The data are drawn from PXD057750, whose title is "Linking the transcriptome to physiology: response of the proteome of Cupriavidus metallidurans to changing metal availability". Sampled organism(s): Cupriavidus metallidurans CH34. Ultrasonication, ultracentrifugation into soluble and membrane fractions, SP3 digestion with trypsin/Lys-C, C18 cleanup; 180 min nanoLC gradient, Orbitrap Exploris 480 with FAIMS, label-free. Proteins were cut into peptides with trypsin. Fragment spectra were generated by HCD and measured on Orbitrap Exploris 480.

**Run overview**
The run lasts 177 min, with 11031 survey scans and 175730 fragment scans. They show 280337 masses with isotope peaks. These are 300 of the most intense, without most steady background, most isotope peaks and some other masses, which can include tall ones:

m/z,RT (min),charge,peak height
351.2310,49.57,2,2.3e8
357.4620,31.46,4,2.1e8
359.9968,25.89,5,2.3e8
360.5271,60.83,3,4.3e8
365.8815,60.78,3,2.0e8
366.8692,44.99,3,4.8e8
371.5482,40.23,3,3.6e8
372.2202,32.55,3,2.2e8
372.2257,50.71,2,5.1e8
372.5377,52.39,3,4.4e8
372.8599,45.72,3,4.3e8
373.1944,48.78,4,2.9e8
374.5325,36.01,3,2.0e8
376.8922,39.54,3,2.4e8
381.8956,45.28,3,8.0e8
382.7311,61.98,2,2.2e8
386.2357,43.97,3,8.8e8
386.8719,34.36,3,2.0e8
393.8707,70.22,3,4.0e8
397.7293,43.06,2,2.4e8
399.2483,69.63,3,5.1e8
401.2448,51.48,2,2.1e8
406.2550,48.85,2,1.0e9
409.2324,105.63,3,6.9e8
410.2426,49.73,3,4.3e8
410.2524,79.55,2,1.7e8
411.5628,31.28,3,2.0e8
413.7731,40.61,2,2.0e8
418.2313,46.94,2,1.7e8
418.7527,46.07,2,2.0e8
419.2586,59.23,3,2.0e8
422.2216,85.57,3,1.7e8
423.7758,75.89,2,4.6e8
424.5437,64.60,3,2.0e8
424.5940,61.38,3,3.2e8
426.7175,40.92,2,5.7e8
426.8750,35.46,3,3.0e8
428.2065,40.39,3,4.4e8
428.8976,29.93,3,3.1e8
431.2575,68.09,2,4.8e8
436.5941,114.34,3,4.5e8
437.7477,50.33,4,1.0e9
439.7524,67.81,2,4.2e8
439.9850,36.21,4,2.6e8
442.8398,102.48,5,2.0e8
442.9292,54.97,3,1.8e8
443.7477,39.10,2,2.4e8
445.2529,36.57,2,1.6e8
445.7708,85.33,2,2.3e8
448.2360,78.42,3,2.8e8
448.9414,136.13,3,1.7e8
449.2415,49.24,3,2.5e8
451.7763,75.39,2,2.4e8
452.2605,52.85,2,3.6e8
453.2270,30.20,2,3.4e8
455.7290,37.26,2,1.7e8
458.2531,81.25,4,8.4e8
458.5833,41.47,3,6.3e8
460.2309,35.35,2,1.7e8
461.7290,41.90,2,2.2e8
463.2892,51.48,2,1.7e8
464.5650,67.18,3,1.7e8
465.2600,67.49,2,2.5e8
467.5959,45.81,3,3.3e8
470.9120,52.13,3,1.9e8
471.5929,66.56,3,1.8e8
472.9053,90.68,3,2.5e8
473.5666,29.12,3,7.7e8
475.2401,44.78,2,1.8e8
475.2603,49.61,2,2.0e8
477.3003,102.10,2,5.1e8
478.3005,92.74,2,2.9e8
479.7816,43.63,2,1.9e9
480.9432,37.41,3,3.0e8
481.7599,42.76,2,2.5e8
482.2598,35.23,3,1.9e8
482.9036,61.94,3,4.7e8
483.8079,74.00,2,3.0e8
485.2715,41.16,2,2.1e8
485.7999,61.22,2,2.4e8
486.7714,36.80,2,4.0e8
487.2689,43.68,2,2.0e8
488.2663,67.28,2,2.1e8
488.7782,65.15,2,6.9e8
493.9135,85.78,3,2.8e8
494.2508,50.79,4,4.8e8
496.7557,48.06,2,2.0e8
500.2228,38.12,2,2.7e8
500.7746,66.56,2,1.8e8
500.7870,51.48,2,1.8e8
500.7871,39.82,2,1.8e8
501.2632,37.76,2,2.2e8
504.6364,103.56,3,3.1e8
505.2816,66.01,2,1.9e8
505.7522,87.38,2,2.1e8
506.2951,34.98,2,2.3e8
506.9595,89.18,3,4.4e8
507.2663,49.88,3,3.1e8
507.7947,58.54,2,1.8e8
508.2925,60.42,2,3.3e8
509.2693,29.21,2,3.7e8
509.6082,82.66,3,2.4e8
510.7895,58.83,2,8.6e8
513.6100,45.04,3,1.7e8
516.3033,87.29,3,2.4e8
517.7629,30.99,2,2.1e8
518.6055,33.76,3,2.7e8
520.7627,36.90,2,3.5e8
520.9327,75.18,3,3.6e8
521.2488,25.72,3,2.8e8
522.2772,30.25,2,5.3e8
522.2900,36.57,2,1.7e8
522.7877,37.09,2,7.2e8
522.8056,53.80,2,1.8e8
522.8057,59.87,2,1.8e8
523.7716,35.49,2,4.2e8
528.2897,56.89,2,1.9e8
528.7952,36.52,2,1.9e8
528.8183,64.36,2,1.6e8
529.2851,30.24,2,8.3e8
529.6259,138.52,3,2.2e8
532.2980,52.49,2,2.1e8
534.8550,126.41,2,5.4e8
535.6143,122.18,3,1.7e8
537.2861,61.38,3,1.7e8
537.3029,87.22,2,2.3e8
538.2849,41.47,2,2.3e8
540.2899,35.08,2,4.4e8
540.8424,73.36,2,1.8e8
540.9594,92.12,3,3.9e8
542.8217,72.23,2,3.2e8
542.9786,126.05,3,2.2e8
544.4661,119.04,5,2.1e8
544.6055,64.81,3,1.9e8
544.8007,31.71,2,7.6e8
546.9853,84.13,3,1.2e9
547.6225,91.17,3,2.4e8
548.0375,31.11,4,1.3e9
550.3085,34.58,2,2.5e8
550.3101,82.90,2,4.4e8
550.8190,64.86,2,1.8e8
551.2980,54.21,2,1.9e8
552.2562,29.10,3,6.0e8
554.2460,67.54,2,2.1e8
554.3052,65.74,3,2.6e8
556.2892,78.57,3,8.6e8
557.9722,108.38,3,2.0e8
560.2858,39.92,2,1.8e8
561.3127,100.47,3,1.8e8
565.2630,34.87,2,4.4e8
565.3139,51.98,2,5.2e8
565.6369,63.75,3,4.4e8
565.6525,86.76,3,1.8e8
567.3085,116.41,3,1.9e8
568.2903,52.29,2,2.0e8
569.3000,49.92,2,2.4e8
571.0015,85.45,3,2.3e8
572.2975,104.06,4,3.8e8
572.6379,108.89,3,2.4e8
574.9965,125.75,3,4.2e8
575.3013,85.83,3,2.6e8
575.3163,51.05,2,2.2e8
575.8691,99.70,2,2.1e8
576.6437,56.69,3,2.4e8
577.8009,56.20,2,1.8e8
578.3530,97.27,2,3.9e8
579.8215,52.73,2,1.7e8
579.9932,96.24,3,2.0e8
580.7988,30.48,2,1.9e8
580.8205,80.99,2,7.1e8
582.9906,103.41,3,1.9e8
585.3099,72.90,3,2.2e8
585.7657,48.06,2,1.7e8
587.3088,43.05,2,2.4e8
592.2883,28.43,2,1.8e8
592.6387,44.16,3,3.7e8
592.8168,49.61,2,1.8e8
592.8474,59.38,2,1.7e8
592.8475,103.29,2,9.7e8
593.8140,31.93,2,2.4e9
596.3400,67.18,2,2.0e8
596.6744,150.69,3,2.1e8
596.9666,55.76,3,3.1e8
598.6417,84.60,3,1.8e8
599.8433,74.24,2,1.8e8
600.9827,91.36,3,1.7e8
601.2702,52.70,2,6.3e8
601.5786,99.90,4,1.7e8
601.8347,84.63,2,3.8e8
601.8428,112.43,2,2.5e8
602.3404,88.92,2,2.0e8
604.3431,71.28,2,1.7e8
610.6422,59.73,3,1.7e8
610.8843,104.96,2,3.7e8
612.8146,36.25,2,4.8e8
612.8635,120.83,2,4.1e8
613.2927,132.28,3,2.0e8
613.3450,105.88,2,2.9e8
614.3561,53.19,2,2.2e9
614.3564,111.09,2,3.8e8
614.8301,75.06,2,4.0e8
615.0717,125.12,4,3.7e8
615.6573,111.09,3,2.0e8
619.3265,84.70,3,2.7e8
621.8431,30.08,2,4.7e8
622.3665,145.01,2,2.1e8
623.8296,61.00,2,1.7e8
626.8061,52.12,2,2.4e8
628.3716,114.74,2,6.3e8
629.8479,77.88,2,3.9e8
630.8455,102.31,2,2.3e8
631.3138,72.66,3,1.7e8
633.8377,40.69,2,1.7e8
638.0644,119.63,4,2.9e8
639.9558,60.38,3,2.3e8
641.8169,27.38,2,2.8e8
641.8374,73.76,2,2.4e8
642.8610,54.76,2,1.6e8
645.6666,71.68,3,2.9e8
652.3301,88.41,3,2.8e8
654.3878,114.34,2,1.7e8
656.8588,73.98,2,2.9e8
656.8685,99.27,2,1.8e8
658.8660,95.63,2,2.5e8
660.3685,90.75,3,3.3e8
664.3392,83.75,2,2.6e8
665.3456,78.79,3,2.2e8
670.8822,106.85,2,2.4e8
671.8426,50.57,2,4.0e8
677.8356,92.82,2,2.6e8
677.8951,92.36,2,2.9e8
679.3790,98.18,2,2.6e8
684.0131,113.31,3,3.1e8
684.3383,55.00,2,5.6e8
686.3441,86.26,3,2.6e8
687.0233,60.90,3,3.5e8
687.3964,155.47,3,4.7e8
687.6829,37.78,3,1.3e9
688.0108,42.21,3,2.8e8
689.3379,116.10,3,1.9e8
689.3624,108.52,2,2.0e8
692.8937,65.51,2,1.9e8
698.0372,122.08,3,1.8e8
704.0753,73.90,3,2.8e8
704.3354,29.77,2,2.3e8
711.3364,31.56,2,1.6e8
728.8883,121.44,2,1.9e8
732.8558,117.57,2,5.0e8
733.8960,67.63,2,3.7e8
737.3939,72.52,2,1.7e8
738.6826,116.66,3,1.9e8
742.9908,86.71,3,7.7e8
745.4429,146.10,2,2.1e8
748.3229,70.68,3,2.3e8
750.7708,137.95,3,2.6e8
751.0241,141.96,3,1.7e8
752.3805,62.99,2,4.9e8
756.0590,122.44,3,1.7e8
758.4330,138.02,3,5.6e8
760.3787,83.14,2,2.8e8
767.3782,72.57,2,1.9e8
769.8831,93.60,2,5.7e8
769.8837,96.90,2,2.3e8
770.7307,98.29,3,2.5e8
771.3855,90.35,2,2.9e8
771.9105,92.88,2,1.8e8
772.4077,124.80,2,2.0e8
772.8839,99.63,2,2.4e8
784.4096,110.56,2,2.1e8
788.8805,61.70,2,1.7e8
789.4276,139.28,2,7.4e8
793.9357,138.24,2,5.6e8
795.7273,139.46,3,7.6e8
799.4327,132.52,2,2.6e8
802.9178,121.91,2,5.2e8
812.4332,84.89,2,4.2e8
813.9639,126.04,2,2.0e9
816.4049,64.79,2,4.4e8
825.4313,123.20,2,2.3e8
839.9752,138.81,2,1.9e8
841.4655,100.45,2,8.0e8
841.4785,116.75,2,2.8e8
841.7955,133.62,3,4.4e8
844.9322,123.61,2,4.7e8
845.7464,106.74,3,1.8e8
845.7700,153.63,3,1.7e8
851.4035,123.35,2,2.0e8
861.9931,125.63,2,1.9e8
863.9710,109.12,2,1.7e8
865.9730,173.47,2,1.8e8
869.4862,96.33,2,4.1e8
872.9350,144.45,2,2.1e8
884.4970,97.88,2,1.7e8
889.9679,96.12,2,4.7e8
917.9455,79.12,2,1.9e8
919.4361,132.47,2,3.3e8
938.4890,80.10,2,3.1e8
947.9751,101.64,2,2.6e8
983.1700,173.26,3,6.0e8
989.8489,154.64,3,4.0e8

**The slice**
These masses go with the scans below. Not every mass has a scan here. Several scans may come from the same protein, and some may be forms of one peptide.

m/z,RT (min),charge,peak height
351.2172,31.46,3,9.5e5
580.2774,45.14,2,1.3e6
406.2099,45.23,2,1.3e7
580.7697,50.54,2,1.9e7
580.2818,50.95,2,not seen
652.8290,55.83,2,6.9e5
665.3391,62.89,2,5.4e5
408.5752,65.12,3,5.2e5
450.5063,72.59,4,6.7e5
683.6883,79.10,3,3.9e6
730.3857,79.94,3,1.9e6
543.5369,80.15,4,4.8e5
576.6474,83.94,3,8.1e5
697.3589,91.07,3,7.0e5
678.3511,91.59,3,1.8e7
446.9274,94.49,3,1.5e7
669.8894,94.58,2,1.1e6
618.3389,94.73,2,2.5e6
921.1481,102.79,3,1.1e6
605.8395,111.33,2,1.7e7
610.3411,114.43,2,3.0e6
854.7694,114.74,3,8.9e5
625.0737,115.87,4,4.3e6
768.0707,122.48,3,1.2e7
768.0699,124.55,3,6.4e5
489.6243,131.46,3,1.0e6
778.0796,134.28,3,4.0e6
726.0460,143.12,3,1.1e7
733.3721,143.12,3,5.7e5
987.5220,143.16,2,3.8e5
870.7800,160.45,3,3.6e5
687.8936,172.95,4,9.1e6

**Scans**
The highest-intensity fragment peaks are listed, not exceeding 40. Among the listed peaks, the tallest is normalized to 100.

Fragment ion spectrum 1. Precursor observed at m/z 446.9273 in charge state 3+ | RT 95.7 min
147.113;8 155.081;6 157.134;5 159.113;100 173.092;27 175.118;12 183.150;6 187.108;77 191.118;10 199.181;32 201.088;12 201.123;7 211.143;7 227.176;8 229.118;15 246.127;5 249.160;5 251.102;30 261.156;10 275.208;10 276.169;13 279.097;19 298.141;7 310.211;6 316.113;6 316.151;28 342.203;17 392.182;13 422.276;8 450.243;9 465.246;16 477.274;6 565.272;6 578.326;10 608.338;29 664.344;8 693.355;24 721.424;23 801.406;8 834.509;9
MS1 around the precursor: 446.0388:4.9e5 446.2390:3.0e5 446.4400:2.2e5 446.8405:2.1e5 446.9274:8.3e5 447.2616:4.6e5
Explained peaks:
147.113,y1 +K
275.208,y2 +K
422.276,y3 +F
608.338,y5 +GE
721.424,y6 +I
834.509,y7 +I
227.176,b2 +II
342.203,b3 +D
199.181,a2
392.182,int(IDY)
Best match: IIDYIIGEFKK
How sure: 0.99
From: Chaperone protein DnaK (dnaK, O33522)
Another precursor seems to contribute: AFQM[Oxidation]HPFKPLVLHVDFQR (5+), giving y1 175.118, y3 450.243, y4 565.272, y5 664.344, y6 801.406

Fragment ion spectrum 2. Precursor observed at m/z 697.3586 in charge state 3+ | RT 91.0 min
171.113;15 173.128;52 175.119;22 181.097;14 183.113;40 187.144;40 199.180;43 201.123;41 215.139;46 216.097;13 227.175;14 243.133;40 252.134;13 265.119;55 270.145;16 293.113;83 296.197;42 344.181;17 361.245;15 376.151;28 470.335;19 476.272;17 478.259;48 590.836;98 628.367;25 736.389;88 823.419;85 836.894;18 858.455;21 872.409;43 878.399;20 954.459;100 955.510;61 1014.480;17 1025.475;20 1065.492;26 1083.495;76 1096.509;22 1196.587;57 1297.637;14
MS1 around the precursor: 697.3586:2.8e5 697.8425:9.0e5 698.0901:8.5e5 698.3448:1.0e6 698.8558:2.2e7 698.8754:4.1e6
Explained peaks:
878.399,y7
1025.475,y8 +F
1096.509,y9 +A
227.175,b2 +II
199.180,a2
Best match: IINEPTAAALAFGMDK[Carbamidomethyl]NEK
How sure: 0.30
Other contenders: IINEPTAAALAFGMDKNEK[Carbamidomethyl] - 0.05
Localization is not certain.
From: Chaperone protein DnaK (dnaK, O33522), if the peptide is right

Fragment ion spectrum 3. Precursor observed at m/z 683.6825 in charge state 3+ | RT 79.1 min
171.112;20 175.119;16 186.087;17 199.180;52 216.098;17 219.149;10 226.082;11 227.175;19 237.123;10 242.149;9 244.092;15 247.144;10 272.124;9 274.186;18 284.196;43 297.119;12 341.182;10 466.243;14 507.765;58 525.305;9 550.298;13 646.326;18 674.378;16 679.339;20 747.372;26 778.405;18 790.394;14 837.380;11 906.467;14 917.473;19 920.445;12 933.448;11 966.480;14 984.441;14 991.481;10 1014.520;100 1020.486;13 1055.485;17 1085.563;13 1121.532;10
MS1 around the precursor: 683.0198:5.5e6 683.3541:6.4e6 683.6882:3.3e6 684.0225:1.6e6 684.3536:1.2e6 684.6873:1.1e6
Explained peaks:
837.380,y7
984.441,y8 +F
1055.485,y9 +A
790.394,y15^2+
227.175,b2 +II
920.445,y8-CH4SO
991.481,y9-CH4SO
199.180,a2
Best match: IINEPTAAALAFGM[Oxidation]DKNEK
How sure: 0.90
From: Chaperone protein DnaK (dnaK, O33522)

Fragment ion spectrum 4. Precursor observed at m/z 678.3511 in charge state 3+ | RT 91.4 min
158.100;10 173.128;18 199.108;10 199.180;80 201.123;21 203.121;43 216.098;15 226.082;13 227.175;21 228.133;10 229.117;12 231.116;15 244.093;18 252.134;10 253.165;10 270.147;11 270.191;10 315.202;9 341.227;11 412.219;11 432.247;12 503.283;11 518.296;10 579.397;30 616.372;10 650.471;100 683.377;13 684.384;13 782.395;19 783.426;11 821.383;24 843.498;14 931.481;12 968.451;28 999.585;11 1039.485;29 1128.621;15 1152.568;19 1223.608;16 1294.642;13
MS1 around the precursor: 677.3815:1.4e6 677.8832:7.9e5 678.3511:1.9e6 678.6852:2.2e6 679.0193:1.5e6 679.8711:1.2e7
Against scan 3, the neutral mass is about 15.99 Da lighter. Recurring here: that scan's b2. Moved by the same mass, divided by the ion's charge: that scan's y7 to 821.383, y8 to 968.451, y9 to 1039.485, y15^2+ to 782.395.
Explained peaks:
518.296,y4
821.383,y7 +GMD
968.451,y8 +F
1039.485,y9 +A
1152.568,y10 +L
1223.608,y11 +A
1294.642,y12 +A
782.395,y15^2+ +PTA
227.175,b2 +II
199.180,a2
252.134,int(PTA-H2O)
270.147,int(PTA)
412.219,int(PTAAA)
Best match: IINEPTAAALAFGMDKNEK
How sure: 0.99
From: Chaperone protein DnaK (dnaK, O33522)

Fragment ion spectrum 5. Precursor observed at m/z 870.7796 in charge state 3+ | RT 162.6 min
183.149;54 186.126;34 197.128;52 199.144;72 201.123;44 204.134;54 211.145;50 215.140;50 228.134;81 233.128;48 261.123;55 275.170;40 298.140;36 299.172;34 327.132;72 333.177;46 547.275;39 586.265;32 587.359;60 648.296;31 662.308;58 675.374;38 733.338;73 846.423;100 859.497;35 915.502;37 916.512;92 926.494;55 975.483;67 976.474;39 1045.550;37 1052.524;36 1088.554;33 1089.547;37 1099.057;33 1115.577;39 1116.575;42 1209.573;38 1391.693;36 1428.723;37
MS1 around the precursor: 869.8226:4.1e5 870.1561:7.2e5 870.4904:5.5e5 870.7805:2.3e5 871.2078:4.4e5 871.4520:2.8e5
Explained peaks:
333.177,y3 +GEK
547.275,y5 +VD
662.308,y6 +D
733.338,y7 +A
1088.554,y10 +IEI
675.374,b6
846.423,b9 +GGG
1209.573,b12 +TFD
1391.693,b14-H2O
228.134,int(LGG)
Best match: IAVYDLGGGTFDISIIEIADVDGEK
How sure: 0.90
From: Chaperone protein DnaK (dnaK, O33522)

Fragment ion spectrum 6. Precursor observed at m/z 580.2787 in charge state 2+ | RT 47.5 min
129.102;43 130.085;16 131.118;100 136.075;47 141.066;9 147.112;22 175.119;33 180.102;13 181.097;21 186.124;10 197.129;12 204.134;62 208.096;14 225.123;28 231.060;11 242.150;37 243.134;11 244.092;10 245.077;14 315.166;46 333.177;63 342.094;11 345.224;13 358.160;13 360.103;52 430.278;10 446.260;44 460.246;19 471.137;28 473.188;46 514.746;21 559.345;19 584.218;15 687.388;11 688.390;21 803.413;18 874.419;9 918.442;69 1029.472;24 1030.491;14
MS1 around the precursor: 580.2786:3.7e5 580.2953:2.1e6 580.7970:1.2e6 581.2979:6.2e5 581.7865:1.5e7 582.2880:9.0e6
Explained peaks:
175.119,y1 +R
430.278,y4 +VGV
687.388,y6 +AW
Best match: ADNGDAWVGVR
How sure: 0.60
From: Chaperone protein DnaK (dnaK, O33522), if the peptide is right
Another precursor seems to contribute: LQDDELIEGK (2+), giving y1 147.112, y2 204.134, b2 242.150, y3 333.177, y4 446.260, y5 559.345, y6 688.390, y7 803.413, y8 918.442

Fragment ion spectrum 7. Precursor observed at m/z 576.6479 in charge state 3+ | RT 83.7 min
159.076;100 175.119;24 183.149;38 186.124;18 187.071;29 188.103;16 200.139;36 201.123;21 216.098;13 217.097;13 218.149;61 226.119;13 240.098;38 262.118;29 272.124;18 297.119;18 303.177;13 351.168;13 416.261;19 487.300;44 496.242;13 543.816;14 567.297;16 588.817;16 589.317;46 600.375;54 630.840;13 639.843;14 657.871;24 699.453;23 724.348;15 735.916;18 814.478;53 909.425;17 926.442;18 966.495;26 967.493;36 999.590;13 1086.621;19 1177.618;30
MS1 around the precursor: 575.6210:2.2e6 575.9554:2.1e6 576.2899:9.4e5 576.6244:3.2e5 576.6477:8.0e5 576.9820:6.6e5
Explained peaks:
175.119,y1 +R
303.177,y2 +Q
416.261,y3 +L
487.300,y4 +A
699.453,y6 +VL
814.478,y7 +D
999.590,y8 +K[Carbamidomethyl]
1086.621,y9 +S
543.816,y9^2+
657.871,y11^2+ +DL
735.916,y13^2+ +GV
240.098,b2-H2O
297.119,b3-H2O
272.124,int(GVD)
Best match: EQGVDLSK[Carbamidomethyl]DVLALQR
How sure: 0.90
From: Chaperone protein DnaK (dnaK, O33522)

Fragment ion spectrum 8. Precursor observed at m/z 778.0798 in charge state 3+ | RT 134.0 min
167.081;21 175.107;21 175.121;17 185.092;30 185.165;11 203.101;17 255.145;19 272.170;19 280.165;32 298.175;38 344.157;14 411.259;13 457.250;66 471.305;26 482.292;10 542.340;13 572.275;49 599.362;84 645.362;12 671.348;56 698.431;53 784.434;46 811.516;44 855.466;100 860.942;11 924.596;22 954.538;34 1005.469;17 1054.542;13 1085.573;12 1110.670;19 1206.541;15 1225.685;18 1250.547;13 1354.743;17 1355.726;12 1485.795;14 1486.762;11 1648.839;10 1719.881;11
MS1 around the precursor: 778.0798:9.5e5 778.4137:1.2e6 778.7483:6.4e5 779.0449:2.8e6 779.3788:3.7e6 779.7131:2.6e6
Explained peaks:
175.121,y1 +R
471.305,y4 +PAK
542.340,y5 +A
599.362,y6 +G
698.431,y7 +V
811.516,y8 +L
924.596,y9 +I
1110.670,y11 +GE
1225.685,y12 +D
1354.743,y13 +E
1485.795,y14 +M
1648.839,y15 +Y
1719.881,y16 +A
203.101,b2 +TT
185.092,b2-H2O
175.107,a2
280.165,int(PSI-H2O)
298.175,int(PSI)
411.259,int(PSII)
645.362,int(PSIIAY)
Best match: TTPSIIAYMEDGEILVGAPAKR
How sure: 0.99
From: Chaperone protein DnaK (dnaK, O33522)
Another precursor seems to contribute: NTQLQDTFGMNMVALVDGQPR (3+), giving y2 272.170, b3 344.157, y4 457.250, y5 572.275, y6 671.348, y7 784.434, y8 855.466, y9 954.538, b9 1005.469, y10 1085.573, b11 1250.547

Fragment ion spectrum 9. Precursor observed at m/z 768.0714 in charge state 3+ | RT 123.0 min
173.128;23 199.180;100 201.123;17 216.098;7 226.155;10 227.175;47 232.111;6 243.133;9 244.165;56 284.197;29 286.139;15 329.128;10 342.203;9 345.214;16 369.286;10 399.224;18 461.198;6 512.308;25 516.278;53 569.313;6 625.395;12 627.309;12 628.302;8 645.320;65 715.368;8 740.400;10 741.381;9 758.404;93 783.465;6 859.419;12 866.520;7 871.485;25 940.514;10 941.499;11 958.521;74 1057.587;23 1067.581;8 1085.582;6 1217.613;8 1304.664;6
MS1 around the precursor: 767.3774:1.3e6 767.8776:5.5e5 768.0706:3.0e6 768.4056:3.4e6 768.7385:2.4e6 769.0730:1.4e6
Explained peaks:
244.165,y2 +PK
345.214,y3 +T
516.278,y5 +GN
645.320,y6 +E
758.404,y7 +L
871.485,y8 +I
958.521,y9 +S
1057.587,y10 +V
1217.613,y11 +C[Carbamidomethyl]
227.175,b2 +II
284.197,b3 +G
512.308,b5 +ID
625.395,b6 +L
783.465,b8 +GT
1085.582,b11 +TNS
226.155,y2-H2O
627.309,y6-H2O
740.400,y7-H2O
741.381,y7-NH3
940.514,y9-H2O
941.499,y9-NH3
1067.581,b11-H2O
199.180,a2
173.128,int(SI-CO)
201.123,int(SI)
216.098,int(TN)
243.133,int(LE)
286.139,int(GID)
342.203,int(IDL)
399.224,int(IGID)
Best match: IIGIDLGTTNSC[Carbamidomethyl]VSILEGNTPK
How sure: 0.99
From: Chaperone protein DnaK (dnaK, O33522)

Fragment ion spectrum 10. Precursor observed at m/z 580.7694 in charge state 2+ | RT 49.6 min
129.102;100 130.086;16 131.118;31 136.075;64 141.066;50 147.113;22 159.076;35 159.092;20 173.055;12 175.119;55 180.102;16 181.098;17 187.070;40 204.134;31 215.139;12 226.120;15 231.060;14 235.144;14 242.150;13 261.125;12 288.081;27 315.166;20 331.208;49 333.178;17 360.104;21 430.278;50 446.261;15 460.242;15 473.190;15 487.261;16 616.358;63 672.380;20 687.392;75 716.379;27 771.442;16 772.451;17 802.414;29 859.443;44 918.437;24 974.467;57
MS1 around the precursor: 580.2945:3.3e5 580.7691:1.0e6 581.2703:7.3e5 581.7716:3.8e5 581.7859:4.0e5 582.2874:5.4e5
Explained peaks:
175.119,y1 +R
331.208,y3 +GV
430.278,y4 +V
616.358,y5 +W
687.392,y6 +A
802.414,y7 +D
859.443,y8 +G
974.467,y9 +N[Deamidated]
187.070,b2 +AD
159.076,a2
173.055,int(N[Deamidated]G)
231.060,int(DN[Deamidated])
288.081,int(DN[Deamidated]G)
159.092,imm(W)
Best match: ADN[Deamidated]GDAWVGVR
How sure: 0.99
From: Chaperone protein DnaK (dnaK, O33522)

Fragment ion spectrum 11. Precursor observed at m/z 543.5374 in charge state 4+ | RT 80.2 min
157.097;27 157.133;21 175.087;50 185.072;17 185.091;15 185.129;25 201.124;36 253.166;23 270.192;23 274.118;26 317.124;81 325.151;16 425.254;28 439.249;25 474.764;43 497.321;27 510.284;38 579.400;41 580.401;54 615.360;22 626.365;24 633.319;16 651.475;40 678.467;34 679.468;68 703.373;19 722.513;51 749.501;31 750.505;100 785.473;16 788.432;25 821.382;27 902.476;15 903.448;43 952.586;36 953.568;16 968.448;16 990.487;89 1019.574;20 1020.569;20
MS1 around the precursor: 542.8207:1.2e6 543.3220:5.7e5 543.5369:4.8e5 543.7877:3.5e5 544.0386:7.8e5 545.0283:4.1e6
Explained peaks:
633.319,y5
821.382,y7 +GM
968.448,y8 +F
270.192,b2 +RI
497.321,b4 +IN
626.365,b5 +E
439.249,b8^2+ +PT[Dehydrated]A
474.764,b9^2+ +A
1019.574,b10 +A
510.284,b10^2+
253.166,b2-NH3
788.432,b7-H2O
1020.569,b10 iso1
Best match: RIINEPT[Dehydrated]AAALAFGMDKNEK
How sure: 0.40
From: Chaperone protein DnaK (dnaK, O33522), if the peptide is right

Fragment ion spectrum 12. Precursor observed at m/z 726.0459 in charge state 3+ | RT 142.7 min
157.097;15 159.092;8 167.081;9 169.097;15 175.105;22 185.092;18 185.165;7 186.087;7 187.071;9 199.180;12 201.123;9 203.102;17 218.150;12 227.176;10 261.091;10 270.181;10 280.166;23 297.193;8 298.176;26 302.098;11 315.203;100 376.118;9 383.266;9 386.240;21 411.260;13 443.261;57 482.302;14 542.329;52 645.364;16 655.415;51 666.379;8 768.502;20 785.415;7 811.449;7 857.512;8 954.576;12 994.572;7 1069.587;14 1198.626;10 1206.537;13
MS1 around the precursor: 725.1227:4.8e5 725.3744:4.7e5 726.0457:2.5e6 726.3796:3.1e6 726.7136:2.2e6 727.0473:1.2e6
Relative to scan 8, this peptide measures about 156.10 Da lighter. The peaks in common include scan 8's b2. Shifted by that mass: scan 8's y4 to 315.203 (y3 here), y5 to 386.240 (y4 here), y6 to 443.261 (y5 here), y7 to 542.329 (y6 here), y8 to 655.415 (y7 here).
Explained peaks:
218.150,y2 +AK
315.203,y3 +P
386.240,y4 +A
443.261,y5 +G
542.329,y6 +V
655.415,y7 +L
768.502,y8 +I
1069.587,y11 +DGE
1198.626,y12 +E
203.102,b2 +TT
201.123,y2-NH3
297.193,y3-H2O
298.176,y3-NH3
185.092,b2-H2O
666.379,b7-H2O
175.105,a2
157.097,int(VG)
169.097,int(AP)
187.071,int(GE)
199.180,int(II-CO)
227.176,int(II)
261.091,int(ME)
270.181,int(LVG)
302.098,int(EDG)
376.118,int(MED)
383.266,int(ILVG)
411.260,int(PSII)
645.364,int(PSIIAY)
Best match: TTPSIIAYMEDGEILVGAPAK
How sure: 0.99
From: Chaperone protein DnaK (dnaK, O33522)

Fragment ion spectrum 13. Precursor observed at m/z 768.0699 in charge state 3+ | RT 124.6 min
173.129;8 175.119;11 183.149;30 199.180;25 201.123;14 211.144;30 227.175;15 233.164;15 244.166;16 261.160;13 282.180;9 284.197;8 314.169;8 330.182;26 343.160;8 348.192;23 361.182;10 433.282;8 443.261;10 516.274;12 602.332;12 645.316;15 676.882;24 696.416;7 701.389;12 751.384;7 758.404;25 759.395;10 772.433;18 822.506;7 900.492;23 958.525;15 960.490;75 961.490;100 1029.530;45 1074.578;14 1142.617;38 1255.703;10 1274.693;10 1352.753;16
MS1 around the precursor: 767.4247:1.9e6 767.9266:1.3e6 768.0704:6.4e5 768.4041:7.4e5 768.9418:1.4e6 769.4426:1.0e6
The same precursor as scan 9, but 2 min later. Shared peaks include that scan's b2, b3, y2, y5, y6, y7 and y9.
Explained peaks:
244.166,y2 +PK
516.274,y5 +GNT
645.316,y6 +E
758.404,y7 +L
958.525,y9 +SI
227.175,b2 +II
284.197,b3 +G
199.180,a2
Best match: IIGIDLGTTNSC[Carbamidomethyl]VSILEGNTPK
How sure: 0.90
From: Chaperone protein DnaK (dnaK, O33522)

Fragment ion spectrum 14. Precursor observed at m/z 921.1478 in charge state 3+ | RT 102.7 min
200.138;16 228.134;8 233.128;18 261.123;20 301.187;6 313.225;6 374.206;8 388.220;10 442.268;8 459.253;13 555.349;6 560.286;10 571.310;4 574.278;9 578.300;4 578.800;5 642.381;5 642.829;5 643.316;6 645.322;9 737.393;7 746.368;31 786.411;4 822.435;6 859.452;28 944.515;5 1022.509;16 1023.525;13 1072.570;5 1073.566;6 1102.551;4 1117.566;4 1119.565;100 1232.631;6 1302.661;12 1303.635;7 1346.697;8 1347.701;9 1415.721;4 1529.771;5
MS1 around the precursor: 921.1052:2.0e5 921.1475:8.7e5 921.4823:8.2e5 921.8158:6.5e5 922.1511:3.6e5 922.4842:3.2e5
Explained peaks:
301.187,y3 +GPK
388.220,y4 +S
459.253,y5 +A
574.278,y6 +D
645.322,y7 +A
746.368,y8 +T
859.452,y9 +I
1022.509,y10 +Y
1119.565,y11 +P
560.286,y11^2+
1232.631,y12 +L
1346.697,y13 +N
200.138,b2 +AK
313.225,b3 +I
442.268,b4 +E
555.349,b5 +L
642.381,b6 +S
944.515,b9 +SSQ
1072.570,b10 +Q
1302.661,b12 +TE
1415.721,b13 +I
1529.771,b14 +N
1102.551,y11-NH3
786.411,y15-NH3^2+
578.300,b11-H2O^2+
578.800,b11-NH3^2+
642.829,b12-H2O^2+
643.316,b12-NH3^2+
228.134,int(IN)
233.128,int(PY-CO)
261.123,int(PY)
374.206,int(LPY)
1073.566,b10 iso1
1347.701,y13 iso1
Best match: AKIELSSSQQTEINLPYITADASGPK
How sure: 0.99
From: Chaperone protein DnaK (dnaK, O33522)

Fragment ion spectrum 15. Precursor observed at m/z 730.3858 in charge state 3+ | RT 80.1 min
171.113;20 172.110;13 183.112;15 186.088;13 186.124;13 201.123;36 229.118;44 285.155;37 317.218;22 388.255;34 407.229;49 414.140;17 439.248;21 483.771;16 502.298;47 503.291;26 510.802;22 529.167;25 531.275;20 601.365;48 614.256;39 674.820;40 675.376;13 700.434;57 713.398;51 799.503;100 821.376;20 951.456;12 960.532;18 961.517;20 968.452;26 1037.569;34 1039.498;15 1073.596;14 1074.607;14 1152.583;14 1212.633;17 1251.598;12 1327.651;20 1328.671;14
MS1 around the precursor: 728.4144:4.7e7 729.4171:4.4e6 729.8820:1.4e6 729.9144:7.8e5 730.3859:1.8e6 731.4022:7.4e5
Relative to scan 4, the neutral mass is about 156.10 Da heavier. The peaks in common include that scan's y7, y8, y9 and y10.
Explained peaks:
821.376,y7
968.452,y8 +F
1039.498,y9 +A
1152.583,y10 +L
483.771,b9^2+
1037.569,b10 +A
713.398,b14^2+
674.820,y13-NH3^2+
439.248,b8-H2O^2+
Best match: RIINEPTAAALAFGMDKNEK
How sure: 0.90
From: Chaperone protein DnaK (dnaK, O33522)

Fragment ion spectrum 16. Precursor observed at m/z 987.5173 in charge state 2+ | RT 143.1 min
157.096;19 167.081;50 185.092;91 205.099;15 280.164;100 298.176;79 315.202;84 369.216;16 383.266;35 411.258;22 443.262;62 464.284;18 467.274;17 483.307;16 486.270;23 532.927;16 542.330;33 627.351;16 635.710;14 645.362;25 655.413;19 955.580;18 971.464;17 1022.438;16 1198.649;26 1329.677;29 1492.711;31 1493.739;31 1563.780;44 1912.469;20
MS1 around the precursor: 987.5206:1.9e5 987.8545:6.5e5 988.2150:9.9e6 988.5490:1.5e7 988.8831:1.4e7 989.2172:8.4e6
Relative to scan 12, this peptide measures about 202.10 Da lighter. Shared peaks include that scan's y3, y5, y6, y7 and y12.
Explained peaks:
315.202,y3 +PAK
443.262,y5 +GA
542.330,y6 +V
655.413,y7 +L
1198.649,y12
1329.677,y13 +M
1563.780,y15 +AY
185.092,b2 +PS
298.176,b3 +I
411.258,b4 +I
645.362,b6 +AY
369.216,y4-NH3
167.081,b2-H2O
280.164,b3-H2O
464.284,b5-H2O
627.351,b6-H2O
157.096,a2
383.266,a4
Best match: PSIIAYMEDGEILVGAPAK
How sure: 0.99
From: Chaperone protein DnaK (dnaK, O33522)

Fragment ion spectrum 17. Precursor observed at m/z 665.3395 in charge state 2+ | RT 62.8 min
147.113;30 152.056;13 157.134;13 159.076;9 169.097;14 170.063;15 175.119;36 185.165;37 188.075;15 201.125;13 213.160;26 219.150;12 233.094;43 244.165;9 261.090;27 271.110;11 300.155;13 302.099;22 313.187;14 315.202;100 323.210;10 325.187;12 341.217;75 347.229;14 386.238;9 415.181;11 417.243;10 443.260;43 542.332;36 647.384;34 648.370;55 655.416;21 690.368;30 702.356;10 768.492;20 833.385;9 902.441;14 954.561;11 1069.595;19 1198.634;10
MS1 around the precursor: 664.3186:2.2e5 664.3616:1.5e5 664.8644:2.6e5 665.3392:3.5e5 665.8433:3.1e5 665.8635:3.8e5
Against scan 16, the neutral mass is about 644.36 Da lighter. Recurring here: that scan's y3, y5, y6, y7 and y12.
Explained peaks:
147.113,y1 +K
315.202,y3 +PA
386.238,y4 +A
443.260,y5 +G
542.332,y6 +V
655.416,y7 +L
768.492,y8 +I
954.561,y10 +GE
1069.595,y11 +D
1198.634,y12 +E
261.090,b2 +ME
201.125,y2-NH3
233.094,a2
169.097,int(AP)
185.165,int(LV-CO)
213.160,int(LV)
300.155,int(GEI)
302.099,int(EDG)
325.187,int(VGAP)
341.217,int(LVGA)
415.181,int(DGEI)
Best match: MEDGEILVGAPAK
How sure: 0.99
From: Chaperone protein DnaK (dnaK, O33522)

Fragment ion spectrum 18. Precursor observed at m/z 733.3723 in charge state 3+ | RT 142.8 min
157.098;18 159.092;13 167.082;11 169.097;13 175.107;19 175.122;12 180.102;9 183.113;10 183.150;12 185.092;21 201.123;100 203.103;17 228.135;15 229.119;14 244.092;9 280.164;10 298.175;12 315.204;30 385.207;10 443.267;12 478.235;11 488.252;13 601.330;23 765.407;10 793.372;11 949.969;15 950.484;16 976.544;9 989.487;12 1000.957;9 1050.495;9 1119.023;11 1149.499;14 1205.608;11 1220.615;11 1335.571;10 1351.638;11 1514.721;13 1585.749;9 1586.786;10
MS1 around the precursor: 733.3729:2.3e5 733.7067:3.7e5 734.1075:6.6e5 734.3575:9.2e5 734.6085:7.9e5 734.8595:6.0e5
Explained peaks:
315.204,y3 +PAK
443.267,y5 +GA
976.544,y10
1220.615,y12 +ED
1351.638,y13 +M
1514.721,y14 +Y
1585.749,y15 +A
793.372,y15^2+
949.969,y18^2+ +SII
203.103,b2 +TT
201.123,y2-NH3
298.175,y3-NH3
989.487,y19-H2O^2+
185.092,b2-H2O
175.107,a2
157.098,int(VG)
169.097,int(AP)
228.135,int(VGA)
Best match: TTPSIIAYMEDGEILVGAPAK with a sodium ion in place of a proton (+21.982 Da) (unlocalised)
How sure: 0.40
From: Chaperone protein DnaK (dnaK, O33522), if the peptide is right

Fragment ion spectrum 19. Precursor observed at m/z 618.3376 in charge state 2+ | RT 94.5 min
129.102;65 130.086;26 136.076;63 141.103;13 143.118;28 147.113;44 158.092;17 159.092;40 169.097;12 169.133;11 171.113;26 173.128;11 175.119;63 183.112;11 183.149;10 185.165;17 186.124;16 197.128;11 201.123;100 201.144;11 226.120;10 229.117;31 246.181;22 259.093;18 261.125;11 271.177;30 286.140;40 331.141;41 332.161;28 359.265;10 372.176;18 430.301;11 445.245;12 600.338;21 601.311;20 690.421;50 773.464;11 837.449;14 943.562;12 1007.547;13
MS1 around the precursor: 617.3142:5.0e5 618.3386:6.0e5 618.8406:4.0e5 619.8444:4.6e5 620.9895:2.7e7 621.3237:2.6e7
Explained peaks:
147.113,y1 +K
246.181,y2 +V
359.265,y3 +I
430.301,y4 +A
690.421,y6 +PY
837.449,y7 +M[Oxidation]
1007.547,y9 +GL
229.117,b2 +DI
286.140,b3 +G
129.102,y1-H2O
130.086,y1-NH3
943.562,y9-CH4SO
201.123,a2
143.118,int(IG-CO)
171.113,int(IG)
261.125,int(LM[Oxidation])
332.161,int(PYA)
445.245,int(PYAI)
136.076,imm(Y)
Best match: DIGLM[Oxidation]PYAIVK
How sure: 0.99
From: Chaperone protein DnaK (dnaK, O33522)

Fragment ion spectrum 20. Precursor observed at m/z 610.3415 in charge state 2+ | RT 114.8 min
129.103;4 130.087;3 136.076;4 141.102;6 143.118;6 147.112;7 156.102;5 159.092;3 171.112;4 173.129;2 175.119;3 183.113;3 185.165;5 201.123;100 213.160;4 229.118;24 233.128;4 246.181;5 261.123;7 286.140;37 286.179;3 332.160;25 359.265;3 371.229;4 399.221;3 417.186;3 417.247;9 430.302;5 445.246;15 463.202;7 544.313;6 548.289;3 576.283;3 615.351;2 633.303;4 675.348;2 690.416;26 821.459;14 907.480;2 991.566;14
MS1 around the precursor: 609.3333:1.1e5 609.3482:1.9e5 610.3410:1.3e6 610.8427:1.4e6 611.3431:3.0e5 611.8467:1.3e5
Relative to scan 19, this peptide measures about 15.99 Da lighter. Shared peaks include that scan's b2, b3, y1, y2, y3, y4 and y6. Shifted by that mass: scan 19's y7 to 821.459, y9 to 991.566.
Explained peaks:
147.112,y1 +K
246.181,y2 +V
359.265,y3 +I
430.302,y4 +A
690.416,y6 +PY
821.459,y7 +M
991.566,y9 +GL
229.118,b2 +DI
286.140,b3 +G
399.221,b4 +L
129.103,y1-H2O
130.087,y1-NH3
544.313,y10-NH3^2+
201.123,a2
371.229,a4
143.118,int(IG-CO)
171.112,int(IG)
185.165,int(IV-CO)
213.160,int(IV)
233.128,int(PY-CO)
261.123,int(PY)
332.160,int(PYA)
445.246,int(PYAI)
463.202,int(MPYA)
136.076,imm(Y)
Best match: DIGLMPYAIVK
How sure: 0.99
From: Chaperone protein DnaK (dnaK, O33522)

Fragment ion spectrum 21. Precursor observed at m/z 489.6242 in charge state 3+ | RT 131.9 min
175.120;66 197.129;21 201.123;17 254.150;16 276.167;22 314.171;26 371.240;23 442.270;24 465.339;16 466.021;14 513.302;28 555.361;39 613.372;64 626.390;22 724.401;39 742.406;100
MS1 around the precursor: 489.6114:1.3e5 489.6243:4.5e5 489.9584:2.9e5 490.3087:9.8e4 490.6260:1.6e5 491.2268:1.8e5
Explained peaks:
175.120,y1 +R
371.240,y3 +IT[Dehydrated]
613.372,y5 +EL
742.406,y6 +E
442.270,b4
513.302,b5 +A
626.390,b6 +L
724.401,y6-H2O
197.129,int(IT[Dehydrated])
314.171,int(LEA)
Best match: AKLEALVEELIT[Dehydrated]R
How sure: 0.55
Other contenders: AKLEALVEE[Dehydrated]LITR - 0.20
Localization is not certain.
From: Chaperone protein DnaK (dnaK, O33522), if the peptide is right

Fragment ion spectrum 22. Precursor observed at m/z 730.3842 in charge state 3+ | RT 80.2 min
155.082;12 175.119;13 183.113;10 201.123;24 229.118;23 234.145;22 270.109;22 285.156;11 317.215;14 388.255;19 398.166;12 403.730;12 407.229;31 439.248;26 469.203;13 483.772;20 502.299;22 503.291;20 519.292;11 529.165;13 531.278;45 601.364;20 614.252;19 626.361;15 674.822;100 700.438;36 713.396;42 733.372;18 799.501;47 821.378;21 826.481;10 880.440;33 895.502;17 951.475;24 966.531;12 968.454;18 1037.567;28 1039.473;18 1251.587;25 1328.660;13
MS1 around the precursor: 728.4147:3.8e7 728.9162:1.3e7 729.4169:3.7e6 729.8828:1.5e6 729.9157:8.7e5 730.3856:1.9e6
Same precursor as scan 15 and at about the same time. Recurring here: that scan's b9^2+, b10, b14^2+, y7 and y8.
Explained peaks:
821.378,y7
968.454,y8 +F
1039.473,y9 +A
626.361,b5
895.502,b8 +PTA
966.531,b9 +A
483.772,b9^2+
1037.567,b10 +A
519.292,b10^2+
713.396,b14^2+
674.822,y13-NH3^2+
951.475,y18-H2O^2+
403.730,b7-H2O^2+
439.248,b8-H2O^2+
Best match: RIINEPTAAALAFGMDKNEK
How sure: 0.90
From: Chaperone protein DnaK (dnaK, O33522)

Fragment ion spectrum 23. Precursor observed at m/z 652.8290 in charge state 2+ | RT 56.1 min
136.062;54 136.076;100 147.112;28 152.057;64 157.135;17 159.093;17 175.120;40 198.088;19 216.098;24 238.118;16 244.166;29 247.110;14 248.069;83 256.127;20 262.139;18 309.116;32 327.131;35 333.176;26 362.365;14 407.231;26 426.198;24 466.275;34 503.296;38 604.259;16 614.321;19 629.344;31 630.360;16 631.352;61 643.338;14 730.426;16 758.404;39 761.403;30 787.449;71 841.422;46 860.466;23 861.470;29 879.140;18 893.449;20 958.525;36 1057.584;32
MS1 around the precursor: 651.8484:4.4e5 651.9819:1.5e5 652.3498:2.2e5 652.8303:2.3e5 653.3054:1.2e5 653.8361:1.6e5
Compared with scan 13, this peptide measures about 997.54 Da lighter. Recurring here: that scan's y2, y7 and y9.
Explained peaks:
147.112,y1 +K
244.166,y2 +P
758.404,y7
958.525,y9 +SI
1057.584,y10 +V
248.069,b2 +SC[Carbamidomethyl]
Best match: SC[Carbamidomethyl]VSILEGNTPK
How sure: 0.75
From: Chaperone protein DnaK (dnaK, O33522), if the peptide is right

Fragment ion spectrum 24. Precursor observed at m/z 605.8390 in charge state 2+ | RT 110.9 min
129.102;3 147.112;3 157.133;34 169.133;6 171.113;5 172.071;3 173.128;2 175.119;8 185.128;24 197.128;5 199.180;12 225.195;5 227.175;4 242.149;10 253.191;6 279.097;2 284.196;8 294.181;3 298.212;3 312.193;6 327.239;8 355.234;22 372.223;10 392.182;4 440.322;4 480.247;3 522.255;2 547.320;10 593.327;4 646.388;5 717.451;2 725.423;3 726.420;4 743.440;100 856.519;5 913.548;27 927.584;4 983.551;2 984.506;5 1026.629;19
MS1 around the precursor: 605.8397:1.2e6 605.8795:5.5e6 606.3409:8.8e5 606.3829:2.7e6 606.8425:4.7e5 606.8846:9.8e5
Relative to scan 1, the neutral mass is about 128.10 Da lighter. Shared peaks include that scan's b2 and y1. Shifted by that mass: that scan's y3 to 294.181 (y2 here), y5 to 480.247 (y4 here), y6 to 593.327 (y5 here).
Explained peaks:
147.112,y1 +K
294.181,y2 +F
480.247,y4 +GE
593.327,y5 +I
984.506,y8 +DYI
227.175,b2 +II
129.102,y1-H2O
199.180,a2
Best match: IIDYIIGEFK
How sure: 0.90
From: Chaperone protein DnaK (dnaK, O33522)

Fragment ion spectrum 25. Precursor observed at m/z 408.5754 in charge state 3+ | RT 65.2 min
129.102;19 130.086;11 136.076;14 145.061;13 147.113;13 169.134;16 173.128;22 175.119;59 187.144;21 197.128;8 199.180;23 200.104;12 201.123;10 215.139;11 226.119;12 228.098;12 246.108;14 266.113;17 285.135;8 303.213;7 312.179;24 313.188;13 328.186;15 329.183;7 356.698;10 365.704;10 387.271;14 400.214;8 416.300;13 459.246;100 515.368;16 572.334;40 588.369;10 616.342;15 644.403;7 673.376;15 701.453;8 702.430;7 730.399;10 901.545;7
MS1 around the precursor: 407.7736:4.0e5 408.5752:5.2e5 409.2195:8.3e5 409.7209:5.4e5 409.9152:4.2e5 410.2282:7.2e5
Explained peaks:
147.113,y1 +K
303.213,y2 +R
416.300,y3 +L
515.368,y4 +V
644.403,y5 +E
901.545,y8 +VSA
129.102,y1-H2O
130.086,y1-NH3
Best match: PPQVSAEVLRK
How sure: 0.90
From: Chaperone protein DnaK (dnaK, O33522)

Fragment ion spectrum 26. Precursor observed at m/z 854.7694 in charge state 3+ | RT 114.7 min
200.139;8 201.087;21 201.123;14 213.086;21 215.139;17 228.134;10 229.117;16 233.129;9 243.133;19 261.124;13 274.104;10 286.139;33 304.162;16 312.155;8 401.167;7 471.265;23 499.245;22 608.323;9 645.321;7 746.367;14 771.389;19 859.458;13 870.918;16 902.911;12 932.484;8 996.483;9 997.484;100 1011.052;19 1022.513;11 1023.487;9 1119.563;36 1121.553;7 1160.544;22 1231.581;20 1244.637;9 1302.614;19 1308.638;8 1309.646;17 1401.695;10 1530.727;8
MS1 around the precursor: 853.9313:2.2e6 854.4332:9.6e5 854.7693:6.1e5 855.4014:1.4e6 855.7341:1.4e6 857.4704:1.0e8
Compared with scan 14, this peptide measures about 199.14 Da lighter. The peaks in common include scan 14's y7, y8, y9, y10 and y11. Shifted by that mass: that scan's b4 to 243.133 (b2 here).
Explained peaks:
645.321,y7
746.367,y8 +T
859.458,y9 +I
1022.513,y10 +Y
1119.563,y11 +P
243.133,b2 +IE
608.323,y12-NH3^2+
215.139,a2
Best match: IELSSSQQTEINLPYITADASGPK
How sure: 0.90
From: Chaperone protein DnaK (dnaK, O33522)
Another precursor seems to contribute: AETGDWFNIEVAAYPEYHPQAR (3+), giving b2 201.087, y4 471.265, y6 771.389, y8 997.484, y9 1160.544, y10 1231.581, y11 1302.614, y12 1401.695, y13 1530.727

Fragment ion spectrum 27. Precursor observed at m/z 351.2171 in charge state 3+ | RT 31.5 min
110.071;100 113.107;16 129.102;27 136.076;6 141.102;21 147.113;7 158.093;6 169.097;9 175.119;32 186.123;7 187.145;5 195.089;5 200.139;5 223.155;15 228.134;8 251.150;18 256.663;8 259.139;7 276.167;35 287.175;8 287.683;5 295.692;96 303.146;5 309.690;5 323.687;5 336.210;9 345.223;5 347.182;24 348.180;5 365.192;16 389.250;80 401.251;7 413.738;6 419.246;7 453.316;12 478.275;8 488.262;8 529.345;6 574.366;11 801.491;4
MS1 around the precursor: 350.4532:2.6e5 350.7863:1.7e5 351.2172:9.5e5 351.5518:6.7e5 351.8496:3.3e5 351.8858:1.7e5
Explained peaks:
175.119,y1 +R
276.167,y2 +T
389.250,y3 +I
574.366,y4 +K[Carbamidomethyl]
287.683,y4^2+
801.491,y6 +NL
401.251,y6^2+
251.150,b2 +HL
365.192,b3 +N
478.275,b4 +L
158.093,y1-NH3
259.139,y2-NH3
186.123,y3-H2O^2+
347.182,b3-H2O
323.687,b5-NH3^2+
223.155,a2
200.139,int(LN-CO)
228.134,int(LN)
110.071,imm(H)
Best match: HLNLK[Carbamidomethyl]ITR
How sure: 0.90
From: Chaperone protein DnaK (dnaK, O33522)

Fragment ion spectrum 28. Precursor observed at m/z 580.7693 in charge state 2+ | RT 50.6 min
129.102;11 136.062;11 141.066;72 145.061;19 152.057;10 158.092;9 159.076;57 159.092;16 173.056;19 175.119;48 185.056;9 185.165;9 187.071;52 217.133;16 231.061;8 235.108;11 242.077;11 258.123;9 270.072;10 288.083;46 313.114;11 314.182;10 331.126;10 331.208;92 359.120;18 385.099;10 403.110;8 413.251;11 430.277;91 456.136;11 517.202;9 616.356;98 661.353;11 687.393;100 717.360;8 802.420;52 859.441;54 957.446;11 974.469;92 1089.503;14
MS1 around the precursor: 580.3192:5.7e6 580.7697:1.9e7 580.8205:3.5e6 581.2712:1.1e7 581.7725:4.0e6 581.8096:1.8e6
Same precursor as scan 10. The peaks in common include scan 10's y1, y3, y4, y5, y6, y7, y8 and y9.
Explained peaks:
175.119,y1 +R
331.208,y3 +GV
430.277,y4 +V
616.356,y5 +W
687.393,y6 +A
802.420,y7 +D
859.441,y8 +G
974.469,y9 +N[Deamidated]
1089.503,y10 +D
187.071,b2 +AD
359.120,b4 +N[Deamidated]G
158.092,y1-NH3
314.182,y3-NH3
413.251,y4-NH3
957.446,y9-NH3
456.136,b5-H2O
159.076,a2
331.126,a4
145.061,int(N[Deamidated]G-CO)
173.056,int(N[Deamidated]G)
231.061,int(DN[Deamidated])
258.123,int(AW)
288.083,int(DN[Deamidated]G)
403.110,int(DN[Deamidated]GD)
159.092,imm(W)
Best match: ADN[Deamidated]GDAWVGVR
How sure: 0.99
From: Chaperone protein DnaK (dnaK, O33522)

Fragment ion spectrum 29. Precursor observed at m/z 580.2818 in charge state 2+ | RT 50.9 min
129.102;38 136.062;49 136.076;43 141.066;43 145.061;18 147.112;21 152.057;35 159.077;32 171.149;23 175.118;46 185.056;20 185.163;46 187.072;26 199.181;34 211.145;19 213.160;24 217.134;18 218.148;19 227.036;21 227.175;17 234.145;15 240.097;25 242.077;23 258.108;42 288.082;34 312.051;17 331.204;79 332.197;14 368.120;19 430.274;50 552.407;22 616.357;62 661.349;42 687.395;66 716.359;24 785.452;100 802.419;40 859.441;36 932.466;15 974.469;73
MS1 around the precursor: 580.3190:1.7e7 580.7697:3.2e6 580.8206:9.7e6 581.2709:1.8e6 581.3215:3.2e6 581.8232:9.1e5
Relative to scan 28, this peptide measures about 0.98 Da lighter. Recurring here: scan 28's b2, y1, y3, y4, y5, y6, y7 and y8.
Explained peaks:
175.118,y1 +R
331.204,y3 +GV
430.274,y4 +V
616.357,y5 +W
687.395,y6 +A
802.419,y7 +D
859.441,y8 +G
187.072,b2 +AD
159.077,a2
Best match: ADNGDAWVGVR
How sure: 0.90
From: Chaperone protein DnaK (dnaK, O33522)

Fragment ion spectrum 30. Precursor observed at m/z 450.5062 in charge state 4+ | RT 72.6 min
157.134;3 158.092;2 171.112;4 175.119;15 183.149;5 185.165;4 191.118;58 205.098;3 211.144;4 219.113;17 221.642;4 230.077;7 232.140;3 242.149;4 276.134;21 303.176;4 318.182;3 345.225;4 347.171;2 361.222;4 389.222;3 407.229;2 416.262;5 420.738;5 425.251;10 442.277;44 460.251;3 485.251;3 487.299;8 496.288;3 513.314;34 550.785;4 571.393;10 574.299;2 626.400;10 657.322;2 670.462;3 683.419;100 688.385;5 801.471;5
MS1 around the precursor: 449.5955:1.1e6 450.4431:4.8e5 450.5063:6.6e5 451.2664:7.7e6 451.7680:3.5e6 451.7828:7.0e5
Relative to scan 7, the neutral mass is about 71.07 Da heavier. Shared peaks include scan 7's y1, y2, y3 and y4.
Explained peaks:
175.119,y1 +R
303.176,y2 +Q
416.262,y3 +L
487.299,y4 +A
657.322,b6
550.785,b10^2+
158.092,y1-NH3
Best match: KEQGVDLSKDVLALQR
How sure: 0.90
From: Chaperone protein DnaK (dnaK, O33522)

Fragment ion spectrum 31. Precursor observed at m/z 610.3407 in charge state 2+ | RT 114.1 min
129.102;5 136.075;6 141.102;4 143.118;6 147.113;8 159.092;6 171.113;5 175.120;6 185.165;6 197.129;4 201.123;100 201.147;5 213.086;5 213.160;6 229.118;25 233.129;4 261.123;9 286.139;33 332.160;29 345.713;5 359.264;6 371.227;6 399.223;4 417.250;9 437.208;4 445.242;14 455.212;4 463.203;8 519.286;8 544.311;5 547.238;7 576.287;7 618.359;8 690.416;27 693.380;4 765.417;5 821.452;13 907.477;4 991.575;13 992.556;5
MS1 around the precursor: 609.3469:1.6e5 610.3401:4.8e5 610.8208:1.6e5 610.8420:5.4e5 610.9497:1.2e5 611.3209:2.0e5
Same precursor as scan 20. The peaks in common include scan 20's b2, b3, b4, y1, y3, y6 and y7.
Explained peaks:
147.113,y1 +K
359.264,y3 +IV
690.416,y6 +PYA
345.713,y6^2+
821.452,y7 +M
229.118,b2 +DI
286.139,b3 +G
399.223,b4 +L
129.102,y1-H2O
544.311,y10-NH3^2+
201.123,a2
371.227,a4
143.118,int(IG-CO)
171.113,int(IG)
185.165,int(IV-CO)
213.160,int(IV)
233.129,int(PY-CO)
261.123,int(PY)
332.160,int(PYA)
445.242,int(PYAI)
463.203,int(MPYA)
136.075,imm(Y)
Best match: DIGLMPYAIVK
How sure: 0.99
From: Chaperone protein DnaK (dnaK, O33522)

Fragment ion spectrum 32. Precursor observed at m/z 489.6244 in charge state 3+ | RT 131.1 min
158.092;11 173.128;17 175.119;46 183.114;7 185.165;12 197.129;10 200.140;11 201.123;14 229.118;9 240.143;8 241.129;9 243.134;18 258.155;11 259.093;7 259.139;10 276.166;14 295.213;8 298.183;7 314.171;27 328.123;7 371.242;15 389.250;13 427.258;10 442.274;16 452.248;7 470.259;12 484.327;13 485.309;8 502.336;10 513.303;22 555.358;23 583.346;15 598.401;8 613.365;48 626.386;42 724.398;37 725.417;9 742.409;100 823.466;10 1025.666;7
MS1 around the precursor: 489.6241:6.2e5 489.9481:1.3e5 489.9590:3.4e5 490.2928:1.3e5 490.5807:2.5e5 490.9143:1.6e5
Explained peaks: -
Best match: unknown

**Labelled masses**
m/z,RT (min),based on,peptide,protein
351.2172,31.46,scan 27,HLNLK[Carbamidomethyl]ITR,dnaK
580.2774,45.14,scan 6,ADNGDAWVGVR (uncertain),"dnaK, if the peptide is right"
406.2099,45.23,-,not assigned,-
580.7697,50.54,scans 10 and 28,ADN[Deamidated]GDAWVGVR,dnaK
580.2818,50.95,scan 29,ADNGDAWVGVR,dnaK
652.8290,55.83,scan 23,SC[Carbamidomethyl]VSILEGNTPK (uncertain),"dnaK, if the peptide is right"
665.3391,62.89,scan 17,MEDGEILVGAPAK,dnaK
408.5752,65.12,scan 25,PPQVSAEVLRK,dnaK
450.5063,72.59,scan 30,KEQGVDLSKDVLALQR,dnaK
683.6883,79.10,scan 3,IINEPTAAALAFGM[Oxidation]DKNEK,dnaK
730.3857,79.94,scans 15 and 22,RIINEPTAAALAFGMDKNEK,dnaK
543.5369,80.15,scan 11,RIINEPT[Dehydrated]AAALAFGMDKNEK (only a guess),"dnaK, if the peptide is right"
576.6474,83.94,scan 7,EQGVDLSK[Carbamidomethyl]DVLALQR,dnaK
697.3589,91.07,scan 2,IINEPTAAALAFGMDK[Carbamidomethyl]NEK (only a guess),"dnaK, if the peptide is right"
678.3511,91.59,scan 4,IINEPTAAALAFGMDKNEK,dnaK
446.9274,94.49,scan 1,IIDYIIGEFKK,dnaK
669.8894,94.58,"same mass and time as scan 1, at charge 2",IIDYIIGEFKK,dnaK
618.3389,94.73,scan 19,DIGLM[Oxidation]PYAIVK,dnaK
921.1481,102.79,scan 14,AKIELSSSQQTEINLPYITADASGPK,dnaK
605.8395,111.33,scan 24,IIDYIIGEFK,dnaK
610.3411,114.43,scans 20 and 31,DIGLMPYAIVK,dnaK
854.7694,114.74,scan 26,IELSSSQQTEINLPYITADASGPK,dnaK
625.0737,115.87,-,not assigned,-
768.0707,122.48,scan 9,IIGIDLGTTNSC[Carbamidomethyl]VSILEGNTPK,dnaK
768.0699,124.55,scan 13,IIGIDLGTTNSC[Carbamidomethyl]VSILEGNTPK,dnaK
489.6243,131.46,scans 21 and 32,AKLEALVEELIT[Dehydrated]R (uncertain),"dnaK, if the peptide is right"
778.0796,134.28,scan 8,TTPSIIAYMEDGEILVGAPAKR,dnaK
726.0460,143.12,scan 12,TTPSIIAYMEDGEILVGAPAK,dnaK
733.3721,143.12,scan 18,TTPSIIAYMEDGEILVGAPAK + a sodium ion in place of a proton (+21.982 Da) (site open) (only a guess),"dnaK, if the peptide is right"
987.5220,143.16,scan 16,PSIIAYMEDGEILVGAPAK,dnaK
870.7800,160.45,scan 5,IAVYDLGGGTFDISIIEIADVDGEK,dnaK
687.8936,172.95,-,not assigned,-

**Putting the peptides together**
- Scans 1, 3, 4, 5, 7, 8, 9, 10, 12, 13, 14, 15, 16, 17, 19, 20, 22, 24, 25, 26, 27, 28, 29, 30 and 31: 18 peptides of Chaperone protein DnaK (dnaK, O33522). These scans cover residues 4-25, 35-56, 85-106, 112-122, 167-186, 191-215, 237-262 and 270-303 of its 648 residues. Scans 2, 6, 11, 18, 21 and 23 may belong here too.